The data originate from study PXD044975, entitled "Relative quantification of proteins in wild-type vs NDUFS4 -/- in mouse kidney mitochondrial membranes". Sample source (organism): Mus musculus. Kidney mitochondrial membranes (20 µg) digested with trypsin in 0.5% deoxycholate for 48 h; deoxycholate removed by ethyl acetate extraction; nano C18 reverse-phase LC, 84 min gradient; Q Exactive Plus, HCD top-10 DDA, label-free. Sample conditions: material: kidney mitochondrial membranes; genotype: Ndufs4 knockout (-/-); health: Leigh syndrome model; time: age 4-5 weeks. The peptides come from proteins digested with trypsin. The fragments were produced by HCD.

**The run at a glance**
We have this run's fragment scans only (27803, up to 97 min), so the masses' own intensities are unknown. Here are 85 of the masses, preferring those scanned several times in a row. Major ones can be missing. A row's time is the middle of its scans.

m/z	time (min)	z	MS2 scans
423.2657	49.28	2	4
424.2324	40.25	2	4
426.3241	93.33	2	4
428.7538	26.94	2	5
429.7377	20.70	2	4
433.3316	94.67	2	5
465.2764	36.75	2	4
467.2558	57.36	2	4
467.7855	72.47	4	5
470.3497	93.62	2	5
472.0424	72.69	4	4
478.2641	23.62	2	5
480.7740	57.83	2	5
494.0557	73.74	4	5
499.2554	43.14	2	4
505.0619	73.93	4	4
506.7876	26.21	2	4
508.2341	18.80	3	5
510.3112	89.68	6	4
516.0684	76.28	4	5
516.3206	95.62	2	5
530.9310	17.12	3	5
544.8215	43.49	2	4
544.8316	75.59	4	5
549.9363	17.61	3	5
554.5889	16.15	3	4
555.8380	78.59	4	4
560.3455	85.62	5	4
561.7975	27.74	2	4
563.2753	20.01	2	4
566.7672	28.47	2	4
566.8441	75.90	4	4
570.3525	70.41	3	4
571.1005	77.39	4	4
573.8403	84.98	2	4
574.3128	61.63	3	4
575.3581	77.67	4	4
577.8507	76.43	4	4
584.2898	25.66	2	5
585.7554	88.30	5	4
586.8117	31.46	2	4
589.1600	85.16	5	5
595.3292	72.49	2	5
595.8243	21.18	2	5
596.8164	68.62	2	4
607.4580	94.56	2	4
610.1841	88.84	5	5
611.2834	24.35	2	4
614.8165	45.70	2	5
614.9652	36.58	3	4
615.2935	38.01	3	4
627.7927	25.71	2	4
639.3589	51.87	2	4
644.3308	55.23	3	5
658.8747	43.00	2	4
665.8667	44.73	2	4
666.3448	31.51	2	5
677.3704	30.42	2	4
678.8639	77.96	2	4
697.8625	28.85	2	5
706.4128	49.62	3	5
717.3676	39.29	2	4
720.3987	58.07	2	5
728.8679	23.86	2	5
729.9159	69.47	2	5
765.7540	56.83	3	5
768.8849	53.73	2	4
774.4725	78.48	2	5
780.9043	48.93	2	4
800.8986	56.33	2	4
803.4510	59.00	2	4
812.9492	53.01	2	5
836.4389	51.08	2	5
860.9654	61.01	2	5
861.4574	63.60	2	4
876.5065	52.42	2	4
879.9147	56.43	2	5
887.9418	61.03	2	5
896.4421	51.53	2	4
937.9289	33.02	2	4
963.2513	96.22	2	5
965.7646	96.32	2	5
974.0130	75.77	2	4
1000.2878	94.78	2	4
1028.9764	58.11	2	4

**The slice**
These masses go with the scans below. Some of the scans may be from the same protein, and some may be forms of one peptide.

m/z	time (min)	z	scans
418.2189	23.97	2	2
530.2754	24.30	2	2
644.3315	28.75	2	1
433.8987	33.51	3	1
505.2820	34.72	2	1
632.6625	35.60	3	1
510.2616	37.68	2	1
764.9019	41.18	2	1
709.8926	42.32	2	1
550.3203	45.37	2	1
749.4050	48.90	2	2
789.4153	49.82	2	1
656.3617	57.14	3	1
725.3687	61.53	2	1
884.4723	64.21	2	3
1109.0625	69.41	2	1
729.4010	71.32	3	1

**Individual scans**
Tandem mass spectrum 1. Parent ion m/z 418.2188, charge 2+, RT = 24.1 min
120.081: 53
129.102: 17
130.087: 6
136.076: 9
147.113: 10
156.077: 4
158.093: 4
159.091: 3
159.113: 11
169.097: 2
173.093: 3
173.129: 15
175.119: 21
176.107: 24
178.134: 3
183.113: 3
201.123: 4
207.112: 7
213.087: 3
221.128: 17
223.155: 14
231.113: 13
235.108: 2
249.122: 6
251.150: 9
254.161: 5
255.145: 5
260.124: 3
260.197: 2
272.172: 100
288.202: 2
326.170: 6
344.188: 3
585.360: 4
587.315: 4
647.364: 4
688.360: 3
First choice: FTVTDPR (0.95)
Protein: Sideroflexin-1 (Sfxn1, Q99JR1) (or a close relative)
Ions assigned:
120.081 → imm(F)
158.093 → y(1)-NH3
173.129 → int(TV-CO)
175.119 → y(1)
183.113 → int(TV-H2O)
201.123 → int(TV)
213.087 → int(DP)
221.128 → a(2)
231.113 → b(2)-H2O
249.122 → b(2)
254.161 → y(2)-H2O
255.145 → y(2)-NH3
272.172 → y(2)
587.315 → y(5)
688.360 → y(6)

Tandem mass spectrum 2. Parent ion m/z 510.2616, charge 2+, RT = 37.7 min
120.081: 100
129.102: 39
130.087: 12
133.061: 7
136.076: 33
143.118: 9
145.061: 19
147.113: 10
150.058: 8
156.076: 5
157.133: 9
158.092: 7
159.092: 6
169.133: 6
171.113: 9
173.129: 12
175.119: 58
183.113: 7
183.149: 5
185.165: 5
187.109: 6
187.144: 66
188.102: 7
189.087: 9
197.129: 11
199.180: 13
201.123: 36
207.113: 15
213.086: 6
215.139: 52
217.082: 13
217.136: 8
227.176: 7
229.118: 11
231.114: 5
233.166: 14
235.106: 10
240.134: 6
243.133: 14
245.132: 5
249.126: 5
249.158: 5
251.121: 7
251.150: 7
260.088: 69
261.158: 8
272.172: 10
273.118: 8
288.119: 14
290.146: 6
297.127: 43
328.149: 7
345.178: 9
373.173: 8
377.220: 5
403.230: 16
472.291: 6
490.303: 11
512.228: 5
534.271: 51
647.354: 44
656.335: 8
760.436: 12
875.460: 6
First choice: SGDLLMIDR (0.99)
Protein: Long-chain fatty acid transport protein 2 (Slc27a2, O35488)
Ions assigned:
145.061 → b(2)
158.092 → y(1)-NH3
175.119 → y(1)
260.088 → b(3)
273.118 → y(2)-NH3
290.146 → y(2)
345.178 → a(4)
373.173 → b(4)
403.230 → y(3)
534.271 → y(4)
647.354 → y(5)
760.436 → y(6)
875.460 → y(7)

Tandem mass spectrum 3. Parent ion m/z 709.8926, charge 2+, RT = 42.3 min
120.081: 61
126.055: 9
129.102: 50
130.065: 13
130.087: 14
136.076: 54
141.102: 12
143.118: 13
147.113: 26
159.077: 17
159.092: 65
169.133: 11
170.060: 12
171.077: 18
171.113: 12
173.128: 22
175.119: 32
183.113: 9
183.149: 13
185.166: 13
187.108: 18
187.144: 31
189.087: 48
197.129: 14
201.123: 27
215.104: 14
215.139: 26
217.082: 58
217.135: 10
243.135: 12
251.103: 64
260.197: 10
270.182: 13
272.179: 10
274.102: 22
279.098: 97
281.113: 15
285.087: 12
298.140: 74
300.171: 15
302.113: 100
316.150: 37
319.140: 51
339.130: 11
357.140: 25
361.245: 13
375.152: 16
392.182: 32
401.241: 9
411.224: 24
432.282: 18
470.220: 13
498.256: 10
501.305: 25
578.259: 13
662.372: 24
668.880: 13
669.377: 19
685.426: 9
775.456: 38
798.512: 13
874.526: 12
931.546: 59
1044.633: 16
First choice: SEGTLGVITEATIK (0.99)
Protein: Alkyldihydroxyacetonephosphate synthase, peroxisomal (Agps, Q8C0I1)
Ions assigned:
129.102 → y(1)-H2O
130.087 → y(1)-NH3
147.113 → y(1)
189.087 → a(2)
217.082 → b(2)
260.197 → y(2)
270.182 → int(LGV)
274.102 → b(3)
357.140 → b(4)-H2O
361.245 → y(3)
375.152 → b(4)
432.282 → y(4)
470.220 → b(5)-H2O
662.372 → y(6)
775.456 → y(7)
874.526 → y(8)
931.546 → y(9)
1044.633 → y(10)

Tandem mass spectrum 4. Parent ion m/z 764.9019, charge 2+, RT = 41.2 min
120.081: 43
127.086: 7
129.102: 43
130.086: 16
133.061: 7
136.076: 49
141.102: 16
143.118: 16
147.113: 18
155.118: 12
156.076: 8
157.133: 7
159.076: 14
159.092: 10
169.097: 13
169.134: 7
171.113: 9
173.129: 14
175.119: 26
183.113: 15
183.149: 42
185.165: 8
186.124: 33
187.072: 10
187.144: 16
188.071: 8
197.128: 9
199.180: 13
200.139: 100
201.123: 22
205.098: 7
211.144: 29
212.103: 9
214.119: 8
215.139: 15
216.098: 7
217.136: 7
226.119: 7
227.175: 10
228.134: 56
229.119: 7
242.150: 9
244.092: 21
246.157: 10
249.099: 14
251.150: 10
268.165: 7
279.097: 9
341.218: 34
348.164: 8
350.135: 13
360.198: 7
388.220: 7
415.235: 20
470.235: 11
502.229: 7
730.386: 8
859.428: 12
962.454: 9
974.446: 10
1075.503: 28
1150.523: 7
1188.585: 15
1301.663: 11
First choice: NILLTN(deam)EQLENAR (0.99)
Protein: Sideroflexin-1 (Sfxn1, Q99JR1)
Ions assigned:
175.119 → y(1)
200.139 → a(2)
228.134 → b(2)
246.157 → y(2)
341.218 → b(3)
360.198 → y(3)
730.386 → y(6)
859.428 → y(7)
974.446 → y(8)
1075.503 → y(9)
1188.585 → y(10)
1301.663 → y(11)

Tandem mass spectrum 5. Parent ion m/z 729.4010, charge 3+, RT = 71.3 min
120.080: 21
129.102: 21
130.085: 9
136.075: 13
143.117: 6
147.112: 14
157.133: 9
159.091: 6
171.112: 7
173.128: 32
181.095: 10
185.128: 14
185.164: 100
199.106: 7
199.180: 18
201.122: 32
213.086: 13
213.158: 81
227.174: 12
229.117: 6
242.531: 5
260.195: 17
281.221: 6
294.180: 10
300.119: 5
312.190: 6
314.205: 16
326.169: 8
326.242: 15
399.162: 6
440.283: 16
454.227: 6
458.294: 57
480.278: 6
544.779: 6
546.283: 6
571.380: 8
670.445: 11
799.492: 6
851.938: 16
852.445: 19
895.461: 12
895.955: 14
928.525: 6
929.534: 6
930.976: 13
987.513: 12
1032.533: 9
First choice: VLLASPDLQEAVEEVLPTLK plus a sodium ion in place of a proton (+21.982 Da), site not determined (0.90)
Protein: Long-chain fatty acid transport protein 2 (Slc27a2, O35488)
Ions assigned:
129.102 → y(1)-H2O
130.085 → y(1)-NH3
143.117 → int(AV-CO)
147.112 → y(1)
157.133 → int(LA-CO)
171.112 → int(AV)
181.095 → int(PT-H2O)
185.128 → int(LA)
185.164 → a(2)
199.106 → int(PT)
199.180 → int(LL-CO)
201.122 → int(VE-CO)
213.158 → b(2)
227.174 → int(LL)
229.117 → int(VE)
260.195 → y(2)
294.180 → int(LPT-H2O)
312.190 → int(LPT)
326.242 → b(3)
440.283 → y(4)-H2O
458.294 → y(4)
571.380 → y(5)
670.445 → y(6)
799.492 → y(7)
851.938 → y(15)++
852.445 → y(15)++ M+1
895.461 → y(16)++
895.955 → y(16)++ M+1
928.525 → y(8)
929.534 → y(8) M+1
930.976 → y(17)++
987.513 → y(18)++

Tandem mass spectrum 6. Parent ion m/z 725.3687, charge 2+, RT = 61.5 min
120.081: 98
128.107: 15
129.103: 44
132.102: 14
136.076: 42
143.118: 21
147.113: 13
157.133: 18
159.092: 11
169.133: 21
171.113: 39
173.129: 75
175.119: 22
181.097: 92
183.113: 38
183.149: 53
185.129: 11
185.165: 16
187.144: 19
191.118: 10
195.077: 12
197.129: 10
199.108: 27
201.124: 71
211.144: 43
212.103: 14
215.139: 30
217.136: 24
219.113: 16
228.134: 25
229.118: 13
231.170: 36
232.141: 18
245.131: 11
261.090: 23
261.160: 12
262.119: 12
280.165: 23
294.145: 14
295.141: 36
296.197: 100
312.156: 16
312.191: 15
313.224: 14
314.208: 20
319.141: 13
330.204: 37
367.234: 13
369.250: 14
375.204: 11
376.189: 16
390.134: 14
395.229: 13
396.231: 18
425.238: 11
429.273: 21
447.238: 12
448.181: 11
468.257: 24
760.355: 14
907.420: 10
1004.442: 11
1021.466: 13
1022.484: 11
First choice: VTLMEEGFNPTVI (0.99)
Protein: Long-chain fatty acid transport protein 2 (Slc27a2, O35488)
Ions assigned:
120.081 → imm(F)
132.102 → y(1)
173.129 → a(2)
183.113 → b(2)-H2O
201.124 → b(2)
231.170 → y(2)
296.197 → b(3)-H2O
314.208 → b(3)
319.141 → int(GFN)
390.134 → int(MEE)
429.273 → y(4)
448.181 → int(EGFN)
760.355 → b(7)
907.420 → b(8)
1004.442 → b(9)-NH3
1021.466 → b(9)

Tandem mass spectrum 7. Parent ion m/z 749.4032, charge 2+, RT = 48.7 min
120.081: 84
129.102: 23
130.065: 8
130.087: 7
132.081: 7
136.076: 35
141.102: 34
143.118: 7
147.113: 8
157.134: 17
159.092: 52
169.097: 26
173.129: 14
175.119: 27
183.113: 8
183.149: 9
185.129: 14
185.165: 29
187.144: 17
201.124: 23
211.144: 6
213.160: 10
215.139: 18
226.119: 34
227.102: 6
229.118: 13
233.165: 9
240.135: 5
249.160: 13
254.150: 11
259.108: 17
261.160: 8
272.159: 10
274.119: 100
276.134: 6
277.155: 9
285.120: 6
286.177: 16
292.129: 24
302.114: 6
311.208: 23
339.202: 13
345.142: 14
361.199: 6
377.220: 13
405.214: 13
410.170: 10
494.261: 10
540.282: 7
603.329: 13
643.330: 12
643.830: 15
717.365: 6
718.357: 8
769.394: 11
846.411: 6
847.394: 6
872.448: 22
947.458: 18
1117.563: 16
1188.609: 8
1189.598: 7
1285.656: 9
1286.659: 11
First choice: IVPAGLTENELWR (0.99)
Protein: Sideroflexin-1 (Sfxn1, Q99JR1)
Ions assigned:
159.092 → imm(W)
175.119 → y(1)
185.165 → a(2)
213.160 → b(2)
226.119 → int(PAG)
254.150 → int(GLT-H2O)
272.159 → int(GLT)
339.202 → int(PAGL)
345.142 → int(TEN)
361.199 → y(2)
603.329 → y(4)
643.330 → y(11)++
643.830 → y(11)++ M+1
717.365 → y(5)
846.411 → y(6)
947.458 → y(7)
1117.563 → y(9)
1188.609 → y(10)
1285.656 → y(11)
1286.659 → y(11) M+1

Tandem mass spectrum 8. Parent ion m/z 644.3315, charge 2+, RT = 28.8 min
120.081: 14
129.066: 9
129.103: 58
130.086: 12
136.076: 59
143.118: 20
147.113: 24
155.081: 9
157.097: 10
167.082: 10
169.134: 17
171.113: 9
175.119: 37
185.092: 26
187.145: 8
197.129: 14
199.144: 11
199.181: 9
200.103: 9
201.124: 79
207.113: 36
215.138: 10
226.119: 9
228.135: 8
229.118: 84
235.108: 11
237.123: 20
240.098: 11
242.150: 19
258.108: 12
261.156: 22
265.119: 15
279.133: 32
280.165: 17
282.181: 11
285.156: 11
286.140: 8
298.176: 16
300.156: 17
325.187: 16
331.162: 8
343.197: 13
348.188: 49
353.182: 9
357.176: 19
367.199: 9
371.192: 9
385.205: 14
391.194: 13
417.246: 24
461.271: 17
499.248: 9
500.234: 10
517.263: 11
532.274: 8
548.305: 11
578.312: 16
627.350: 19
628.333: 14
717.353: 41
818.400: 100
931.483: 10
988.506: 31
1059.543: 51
First choice: VEAGITGQDLER (0.99)
Protein: Alkyldihydroxyacetonephosphate synthase, peroxisomal (Agps, Q8C0I1)
Ions assigned:
175.119 → y(1)
201.124 → a(2)
229.118 → b(2)
240.098 → int(EAG-H2O)
242.150 → int(AGI)
258.108 → int(EAG)
300.156 → b(3)
343.197 → int(AGIT)
357.176 → b(4)
371.192 → int(EAGI)
417.246 → y(3)
532.274 → y(4)
628.333 → b(7)
717.353 → y(6)
818.400 → y(7)
931.483 → y(8)
988.506 → y(9)
1059.543 → y(10)

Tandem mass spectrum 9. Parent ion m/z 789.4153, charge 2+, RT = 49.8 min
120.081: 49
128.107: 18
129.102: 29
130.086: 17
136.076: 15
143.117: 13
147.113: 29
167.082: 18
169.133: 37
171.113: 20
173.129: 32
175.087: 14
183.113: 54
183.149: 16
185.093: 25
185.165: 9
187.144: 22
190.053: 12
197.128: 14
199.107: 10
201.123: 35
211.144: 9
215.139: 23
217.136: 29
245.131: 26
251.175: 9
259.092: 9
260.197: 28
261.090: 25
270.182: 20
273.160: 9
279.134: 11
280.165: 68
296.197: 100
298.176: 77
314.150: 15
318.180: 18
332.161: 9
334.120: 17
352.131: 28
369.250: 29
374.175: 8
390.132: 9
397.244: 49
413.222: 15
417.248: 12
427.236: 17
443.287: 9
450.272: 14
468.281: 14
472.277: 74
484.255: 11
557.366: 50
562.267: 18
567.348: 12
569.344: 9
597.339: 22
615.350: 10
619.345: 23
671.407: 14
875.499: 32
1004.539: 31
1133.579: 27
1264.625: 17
Compared with scan 6, this peptide measures about 128.09 Da heavier. Recurring here: that scan's b(2). Shifted by that mass: that scan's y(1) to 260.197 (y(2) here), y(4) to 557.366 (y(5) here).
First choice: VTLMEEGFNPTVIK (0.99)
Protein: Long-chain fatty acid transport protein 2 (Slc27a2, O35488)
Ions assigned:
120.081 → imm(F)
129.102 → y(1)-H2O
130.086 → y(1)-NH3
147.113 → y(1)
173.129 → a(2)
183.113 → b(2)-H2O
201.123 → b(2)
260.197 → y(2)
280.165 → int(PTV-H2O)
296.197 → b(3)-H2O
298.176 → int(PTV)
374.175 → int(LME)
390.132 → int(MEE)
427.236 → b(4)-H2O
443.287 → y(4)-NH3
557.366 → y(5)
671.407 → y(6)
875.499 → y(8)
1004.539 → y(9)
1133.579 → y(10)
1264.625 → y(11)

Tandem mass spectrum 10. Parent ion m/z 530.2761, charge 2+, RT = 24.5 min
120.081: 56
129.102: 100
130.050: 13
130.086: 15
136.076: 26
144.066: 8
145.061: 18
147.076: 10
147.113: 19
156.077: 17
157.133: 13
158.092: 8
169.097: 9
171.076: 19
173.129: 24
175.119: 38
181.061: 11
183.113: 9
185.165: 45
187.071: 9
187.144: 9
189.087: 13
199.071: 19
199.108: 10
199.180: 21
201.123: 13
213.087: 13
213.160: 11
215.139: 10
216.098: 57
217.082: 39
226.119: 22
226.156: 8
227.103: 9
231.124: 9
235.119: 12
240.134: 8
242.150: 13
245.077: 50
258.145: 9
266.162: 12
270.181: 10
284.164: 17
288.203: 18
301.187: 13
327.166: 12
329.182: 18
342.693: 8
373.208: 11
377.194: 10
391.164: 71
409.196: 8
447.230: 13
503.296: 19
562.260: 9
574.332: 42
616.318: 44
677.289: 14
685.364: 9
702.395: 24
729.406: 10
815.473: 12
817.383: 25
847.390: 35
First choice: DELQASIQR (0.99)
Protein: Sideroflexin-1 (Sfxn1, Q99JR1)
Ions assigned:
158.092 → y(1)-NH3
175.119 → y(1)
217.082 → a(2)
245.077 → b(2)
342.693 → y(6)-H2O++
503.296 → y(4)
574.332 → y(5)
685.364 → y(6)-NH3
702.395 → y(6)
815.473 → y(7)

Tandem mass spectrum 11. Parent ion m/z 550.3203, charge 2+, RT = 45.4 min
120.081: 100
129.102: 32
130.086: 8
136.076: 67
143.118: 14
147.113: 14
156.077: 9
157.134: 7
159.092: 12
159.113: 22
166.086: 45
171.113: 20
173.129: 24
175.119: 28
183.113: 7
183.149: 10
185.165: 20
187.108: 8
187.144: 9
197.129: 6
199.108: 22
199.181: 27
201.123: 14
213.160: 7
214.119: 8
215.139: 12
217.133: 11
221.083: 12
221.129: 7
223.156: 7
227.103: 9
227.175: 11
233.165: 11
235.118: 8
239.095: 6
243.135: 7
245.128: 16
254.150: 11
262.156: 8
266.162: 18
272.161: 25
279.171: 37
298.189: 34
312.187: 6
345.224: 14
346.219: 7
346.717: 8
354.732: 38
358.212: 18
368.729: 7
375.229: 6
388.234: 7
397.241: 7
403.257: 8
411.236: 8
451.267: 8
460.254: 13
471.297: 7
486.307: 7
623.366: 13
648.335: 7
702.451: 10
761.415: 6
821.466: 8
First choice: unidentified

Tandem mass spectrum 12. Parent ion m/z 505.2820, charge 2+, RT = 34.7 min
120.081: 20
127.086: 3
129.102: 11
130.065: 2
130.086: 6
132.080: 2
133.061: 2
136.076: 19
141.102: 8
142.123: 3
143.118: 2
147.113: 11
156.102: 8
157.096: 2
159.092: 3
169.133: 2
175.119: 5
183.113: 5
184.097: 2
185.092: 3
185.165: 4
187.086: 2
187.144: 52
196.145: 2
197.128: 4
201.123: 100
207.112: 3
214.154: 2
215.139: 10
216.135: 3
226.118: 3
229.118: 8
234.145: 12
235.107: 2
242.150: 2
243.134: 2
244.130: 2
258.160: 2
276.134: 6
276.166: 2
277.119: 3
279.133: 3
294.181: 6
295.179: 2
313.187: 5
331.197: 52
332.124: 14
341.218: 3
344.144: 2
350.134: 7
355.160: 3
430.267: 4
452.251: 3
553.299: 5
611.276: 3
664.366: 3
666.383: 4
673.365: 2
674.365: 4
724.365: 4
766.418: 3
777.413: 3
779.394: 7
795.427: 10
First choice: TIEITGTFK (0.99)
Protein: Long-chain fatty acid transport protein 2 (Slc27a2, O35488)
Ions assigned:
120.081 → imm(F)
129.102 → y(1)-H2O
130.086 → y(1)-NH3
147.113 → y(1)
187.144 → a(2)
197.128 → b(2)-H2O
215.139 → b(2)
294.181 → y(2)
452.251 → y(4)
553.299 → y(5)
666.383 → y(6)
777.413 → y(7)-H2O
795.427 → y(7)

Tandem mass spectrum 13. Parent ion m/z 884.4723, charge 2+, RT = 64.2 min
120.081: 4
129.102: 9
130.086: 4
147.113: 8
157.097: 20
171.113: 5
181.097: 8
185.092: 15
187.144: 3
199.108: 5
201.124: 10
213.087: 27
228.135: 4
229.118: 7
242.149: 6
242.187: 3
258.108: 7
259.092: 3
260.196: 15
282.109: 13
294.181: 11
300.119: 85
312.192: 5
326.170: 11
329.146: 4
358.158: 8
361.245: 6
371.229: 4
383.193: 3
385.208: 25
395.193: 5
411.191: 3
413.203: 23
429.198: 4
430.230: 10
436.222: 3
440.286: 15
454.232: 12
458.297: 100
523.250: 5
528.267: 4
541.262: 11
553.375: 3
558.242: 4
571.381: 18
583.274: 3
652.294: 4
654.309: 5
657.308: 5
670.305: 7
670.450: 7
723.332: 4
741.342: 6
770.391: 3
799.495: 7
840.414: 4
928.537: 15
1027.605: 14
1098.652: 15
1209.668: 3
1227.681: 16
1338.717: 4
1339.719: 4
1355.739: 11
Against scan 5, the neutral mass is about 418.25 Da lighter. The peaks in common include scan 5's y(1), y(2), y(4), y(5), y(6), y(7) and y(8).
First choice: SPDLQEAVEEVLPTLK (0.99)
Protein: Long-chain fatty acid transport protein 2 (Slc27a2, O35488)
Ions assigned:
129.102 → y(1)-H2O
130.086 → y(1)-NH3
147.113 → y(1)
157.097 → a(2)
171.113 → int(AV)
181.097 → int(PT-H2O)
185.092 → b(2)
199.108 → int(PT)
201.124 → int(DL-CO)
213.087 → int(PD)
229.118 → int(DL)
242.149 → int(LQ)
242.187 → y(2)-H2O
258.108 → int(QE)
259.092 → int(EE)
260.196 → y(2)
282.109 → b(3)-H2O
294.181 → int(LPT-H2O)
300.119 → b(3)
312.192 → int(LPT)
326.170 → int(PDL)
329.146 → int(QEA)
358.158 → int(VEE)
361.245 → y(3)
385.208 → a(4)
395.193 → b(4)-H2O
413.203 → b(4)
429.198 → int(EAVE)
440.286 → y(4)-H2O
454.232 → int(PDLQ)
458.297 → y(4)
523.250 → b(5)-H2O
541.262 → b(5)
553.375 → y(5)-H2O
571.381 → y(5)
583.274 → int(PDLQE)
652.294 → b(6)-H2O
654.309 → int(PDLQEA)
670.305 → b(6)
670.450 → y(6)
723.332 → b(7)-H2O
741.342 → b(7)
799.495 → y(7)
840.414 → b(8)
928.537 → y(8)
1027.605 → y(9)
1209.668 → y(11)-H2O
1227.681 → y(11)
1338.717 → y(12)-NH3
1339.719 → y(12)-NH3 M+1
1355.739 → y(12)

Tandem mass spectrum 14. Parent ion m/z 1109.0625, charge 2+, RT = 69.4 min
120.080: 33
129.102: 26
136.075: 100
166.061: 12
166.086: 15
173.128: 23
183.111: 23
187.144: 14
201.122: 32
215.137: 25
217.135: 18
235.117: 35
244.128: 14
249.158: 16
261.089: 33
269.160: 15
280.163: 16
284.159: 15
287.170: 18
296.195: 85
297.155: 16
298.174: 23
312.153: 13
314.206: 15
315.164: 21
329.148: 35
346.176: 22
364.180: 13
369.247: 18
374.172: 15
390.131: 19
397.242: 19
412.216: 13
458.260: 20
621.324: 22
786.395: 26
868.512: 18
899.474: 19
Compared with scan 9, the neutral mass is about 639.29 Da heavier. Recurring here: scan 9's b(2). Moved by the same mass: that scan's y(1) to 786.395 (y(6) here), y(2) to 899.474 (y(7) here).
First choice: VTLMEEGFNPTVIKDTLYF (0.90)
Protein: Long-chain fatty acid transport protein 2 (Slc27a2, O35488)
Ions assigned:
120.080 → imm(F)
136.075 → imm(Y)
166.086 → y(1)
173.128 → a(2)
183.111 → b(2)-H2O
187.144 → int(TL-CO)
201.122 → b(2)
215.137 → int(TL)
244.128 → int(KD)
261.089 → int(ME)
280.163 → int(PTV-H2O)
296.195 → b(3)-H2O
298.174 → int(PTV)
314.206 → b(3)
329.148 → y(2)
346.176 → int(TLM)
374.172 → int(LME)
390.131 → int(MEE)
412.216 → int(NPTV)
458.260 → int(IKDT)
786.395 → y(6)
899.474 → y(7)

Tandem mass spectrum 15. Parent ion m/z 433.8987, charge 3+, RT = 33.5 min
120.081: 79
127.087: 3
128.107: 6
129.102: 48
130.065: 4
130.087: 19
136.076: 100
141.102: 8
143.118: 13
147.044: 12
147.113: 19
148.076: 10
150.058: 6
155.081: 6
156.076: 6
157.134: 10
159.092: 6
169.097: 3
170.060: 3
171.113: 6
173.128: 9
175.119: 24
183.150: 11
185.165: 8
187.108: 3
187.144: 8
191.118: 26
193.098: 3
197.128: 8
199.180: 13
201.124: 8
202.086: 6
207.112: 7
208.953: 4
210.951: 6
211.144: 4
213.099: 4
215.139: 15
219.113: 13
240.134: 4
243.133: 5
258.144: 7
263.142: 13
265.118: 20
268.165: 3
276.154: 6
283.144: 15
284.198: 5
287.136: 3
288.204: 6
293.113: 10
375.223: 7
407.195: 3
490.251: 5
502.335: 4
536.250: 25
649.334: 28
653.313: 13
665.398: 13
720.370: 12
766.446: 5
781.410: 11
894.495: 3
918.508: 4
First choice: YELIKYDVEK (0.99)
Protein: Long-chain fatty acid transport protein 2 (Slc27a2, O35488)
Ions assigned:
129.102 → y(1)-H2O
130.087 → y(1)-NH3
136.076 → imm(Y)
147.113 → y(1)
258.144 → y(2)-H2O
265.118 → a(2)
276.154 → y(2)
293.113 → b(2)
375.223 → y(3)
407.195 → int(KYD)
490.251 → y(4)
653.313 → y(5)
781.410 → y(6)
894.495 → y(7)

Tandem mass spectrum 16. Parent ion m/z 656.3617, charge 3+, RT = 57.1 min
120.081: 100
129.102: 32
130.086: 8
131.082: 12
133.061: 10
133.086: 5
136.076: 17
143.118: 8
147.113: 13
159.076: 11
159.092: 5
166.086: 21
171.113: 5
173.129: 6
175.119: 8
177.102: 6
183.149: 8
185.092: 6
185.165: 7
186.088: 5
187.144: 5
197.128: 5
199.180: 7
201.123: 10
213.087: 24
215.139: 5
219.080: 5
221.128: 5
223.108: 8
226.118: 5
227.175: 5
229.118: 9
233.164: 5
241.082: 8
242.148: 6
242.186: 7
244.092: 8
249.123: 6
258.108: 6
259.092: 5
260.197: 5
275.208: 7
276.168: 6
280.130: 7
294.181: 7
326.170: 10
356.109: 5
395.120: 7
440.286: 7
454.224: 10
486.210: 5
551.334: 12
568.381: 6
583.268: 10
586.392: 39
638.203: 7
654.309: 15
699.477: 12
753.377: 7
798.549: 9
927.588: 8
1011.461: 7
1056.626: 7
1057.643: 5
First choice: ASPDLQEAVEEVLPTLKK (0.90)
Protein: Long-chain fatty acid transport protein 2 (Slc27a2, O35488)
Ions assigned:
129.102 → y(1)-H2O
130.086 → y(1)-NH3
131.082 → a(2)
147.113 → y(1)
159.076 → b(2)
275.208 → y(2)
326.170 → int(PDL)
440.286 → int(PTLK)
568.381 → y(5)-H2O
583.268 → int(PDLQE)
586.392 → y(5)
654.309 → int(PDLQEA)
699.477 → y(6)
798.549 → y(7)
927.588 → y(8)
1056.626 → y(9)

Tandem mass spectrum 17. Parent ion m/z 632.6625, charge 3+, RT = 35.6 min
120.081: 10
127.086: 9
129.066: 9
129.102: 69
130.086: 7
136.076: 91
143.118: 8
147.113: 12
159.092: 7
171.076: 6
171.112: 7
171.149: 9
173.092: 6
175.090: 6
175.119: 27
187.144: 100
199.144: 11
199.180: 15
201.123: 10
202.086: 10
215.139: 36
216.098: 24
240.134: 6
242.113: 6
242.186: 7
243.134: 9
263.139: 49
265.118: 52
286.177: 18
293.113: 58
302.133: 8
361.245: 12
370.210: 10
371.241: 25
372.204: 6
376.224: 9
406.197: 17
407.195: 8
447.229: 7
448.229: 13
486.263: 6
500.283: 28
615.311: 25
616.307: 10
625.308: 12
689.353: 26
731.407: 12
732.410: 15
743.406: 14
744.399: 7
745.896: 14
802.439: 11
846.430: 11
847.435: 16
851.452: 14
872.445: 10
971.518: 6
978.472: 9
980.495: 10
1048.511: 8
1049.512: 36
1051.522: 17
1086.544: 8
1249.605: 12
Against scan 15, the neutral mass is about 596.29 Da heavier. Shared peaks include scan 15's b(2). Shifted by that mass: that scan's y(1) to 743.406 (y(6) here), y(2) to 872.445 (y(7) here), y(3) to 971.518 (y(8) here), y(4) to 1086.544 (y(9) here), y(5) to 1249.605 (y(10) here).
First choice: YELIKYDVEKDEPVR (0.99)
Protein: Long-chain fatty acid transport protein 2 (Slc27a2, O35488)
Ions assigned:
136.076 → imm(Y)
175.119 → y(1)
265.118 → a(2)
293.113 → b(2)
371.241 → y(3)
372.204 → y(6)++
406.197 → b(3)
407.195 → int(KYD)
486.263 → y(8)++
500.283 → y(4)
615.311 → y(5)
616.307 → y(10)-H2O++
625.308 → y(10)++
689.353 → y(11)++
743.406 → y(6)
745.896 → y(12)++
802.439 → y(13)++
872.445 → y(7)
971.518 → y(8)
1086.544 → y(9)
1249.605 → y(10)

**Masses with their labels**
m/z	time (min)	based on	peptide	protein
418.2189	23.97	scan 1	FTVTDPR	Sfxn1 (or a close relative)
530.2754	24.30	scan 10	DELQASIQR	Sfxn1
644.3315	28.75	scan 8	VEAGITGQDLER	Agps
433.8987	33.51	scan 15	YELIKYDVEK	Slc27a2
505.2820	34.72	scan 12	TIEITGTFK	Slc27a2
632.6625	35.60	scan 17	YELIKYDVEKDEPVR	Slc27a2
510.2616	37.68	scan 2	SGDLLMIDR	Slc27a2
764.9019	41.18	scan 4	NILLTN(deam)EQLENAR	Sfxn1
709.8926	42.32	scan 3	SEGTLGVITEATIK	Agps
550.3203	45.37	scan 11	unknown	-
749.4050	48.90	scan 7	IVPAGLTENELWR	Sfxn1
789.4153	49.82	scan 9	VTLMEEGFNPTVIK	Slc27a2
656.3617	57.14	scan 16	ASPDLQEAVEEVLPTLKK	Slc27a2
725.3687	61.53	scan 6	VTLMEEGFNPTVI	Slc27a2
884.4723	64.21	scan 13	SPDLQEAVEEVLPTLK	Slc27a2
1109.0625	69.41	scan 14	VTLMEEGFNPTVIKDTLYF	Slc27a2
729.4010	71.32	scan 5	VLLASPDLQEAVEEVLPTLK and a sodium ion in place of a proton (+21.982 Da), position not fixed by the fragments	Slc27a2

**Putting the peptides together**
- Scans 1, 4, 7 and 10: 4 peptides of Sideroflexin-1 (Sfxn1, Q99JR1). These scans cover residues 29-48, 58-70 and 300-308 of its 322 residues. 1 of the peptides could also come from a close relative.
- Scans 2, 5, 6, 9, 12, 13, 14, 15, 16 and 17: 10 peptides of Long-chain fatty acid transport protein 2 (Slc27a2, O35488). These scans cover residues 154-174, 394-408, 463-471, 564-572 and 576-594 of its 620 residues.
- Scans 3 and 8: 2 peptides of Alkyldihydroxyacetonephosphate synthase, peroxisomal (Agps, Q8C0I1). These scans cover residues 265-276 and 354-367 of its 645 residues.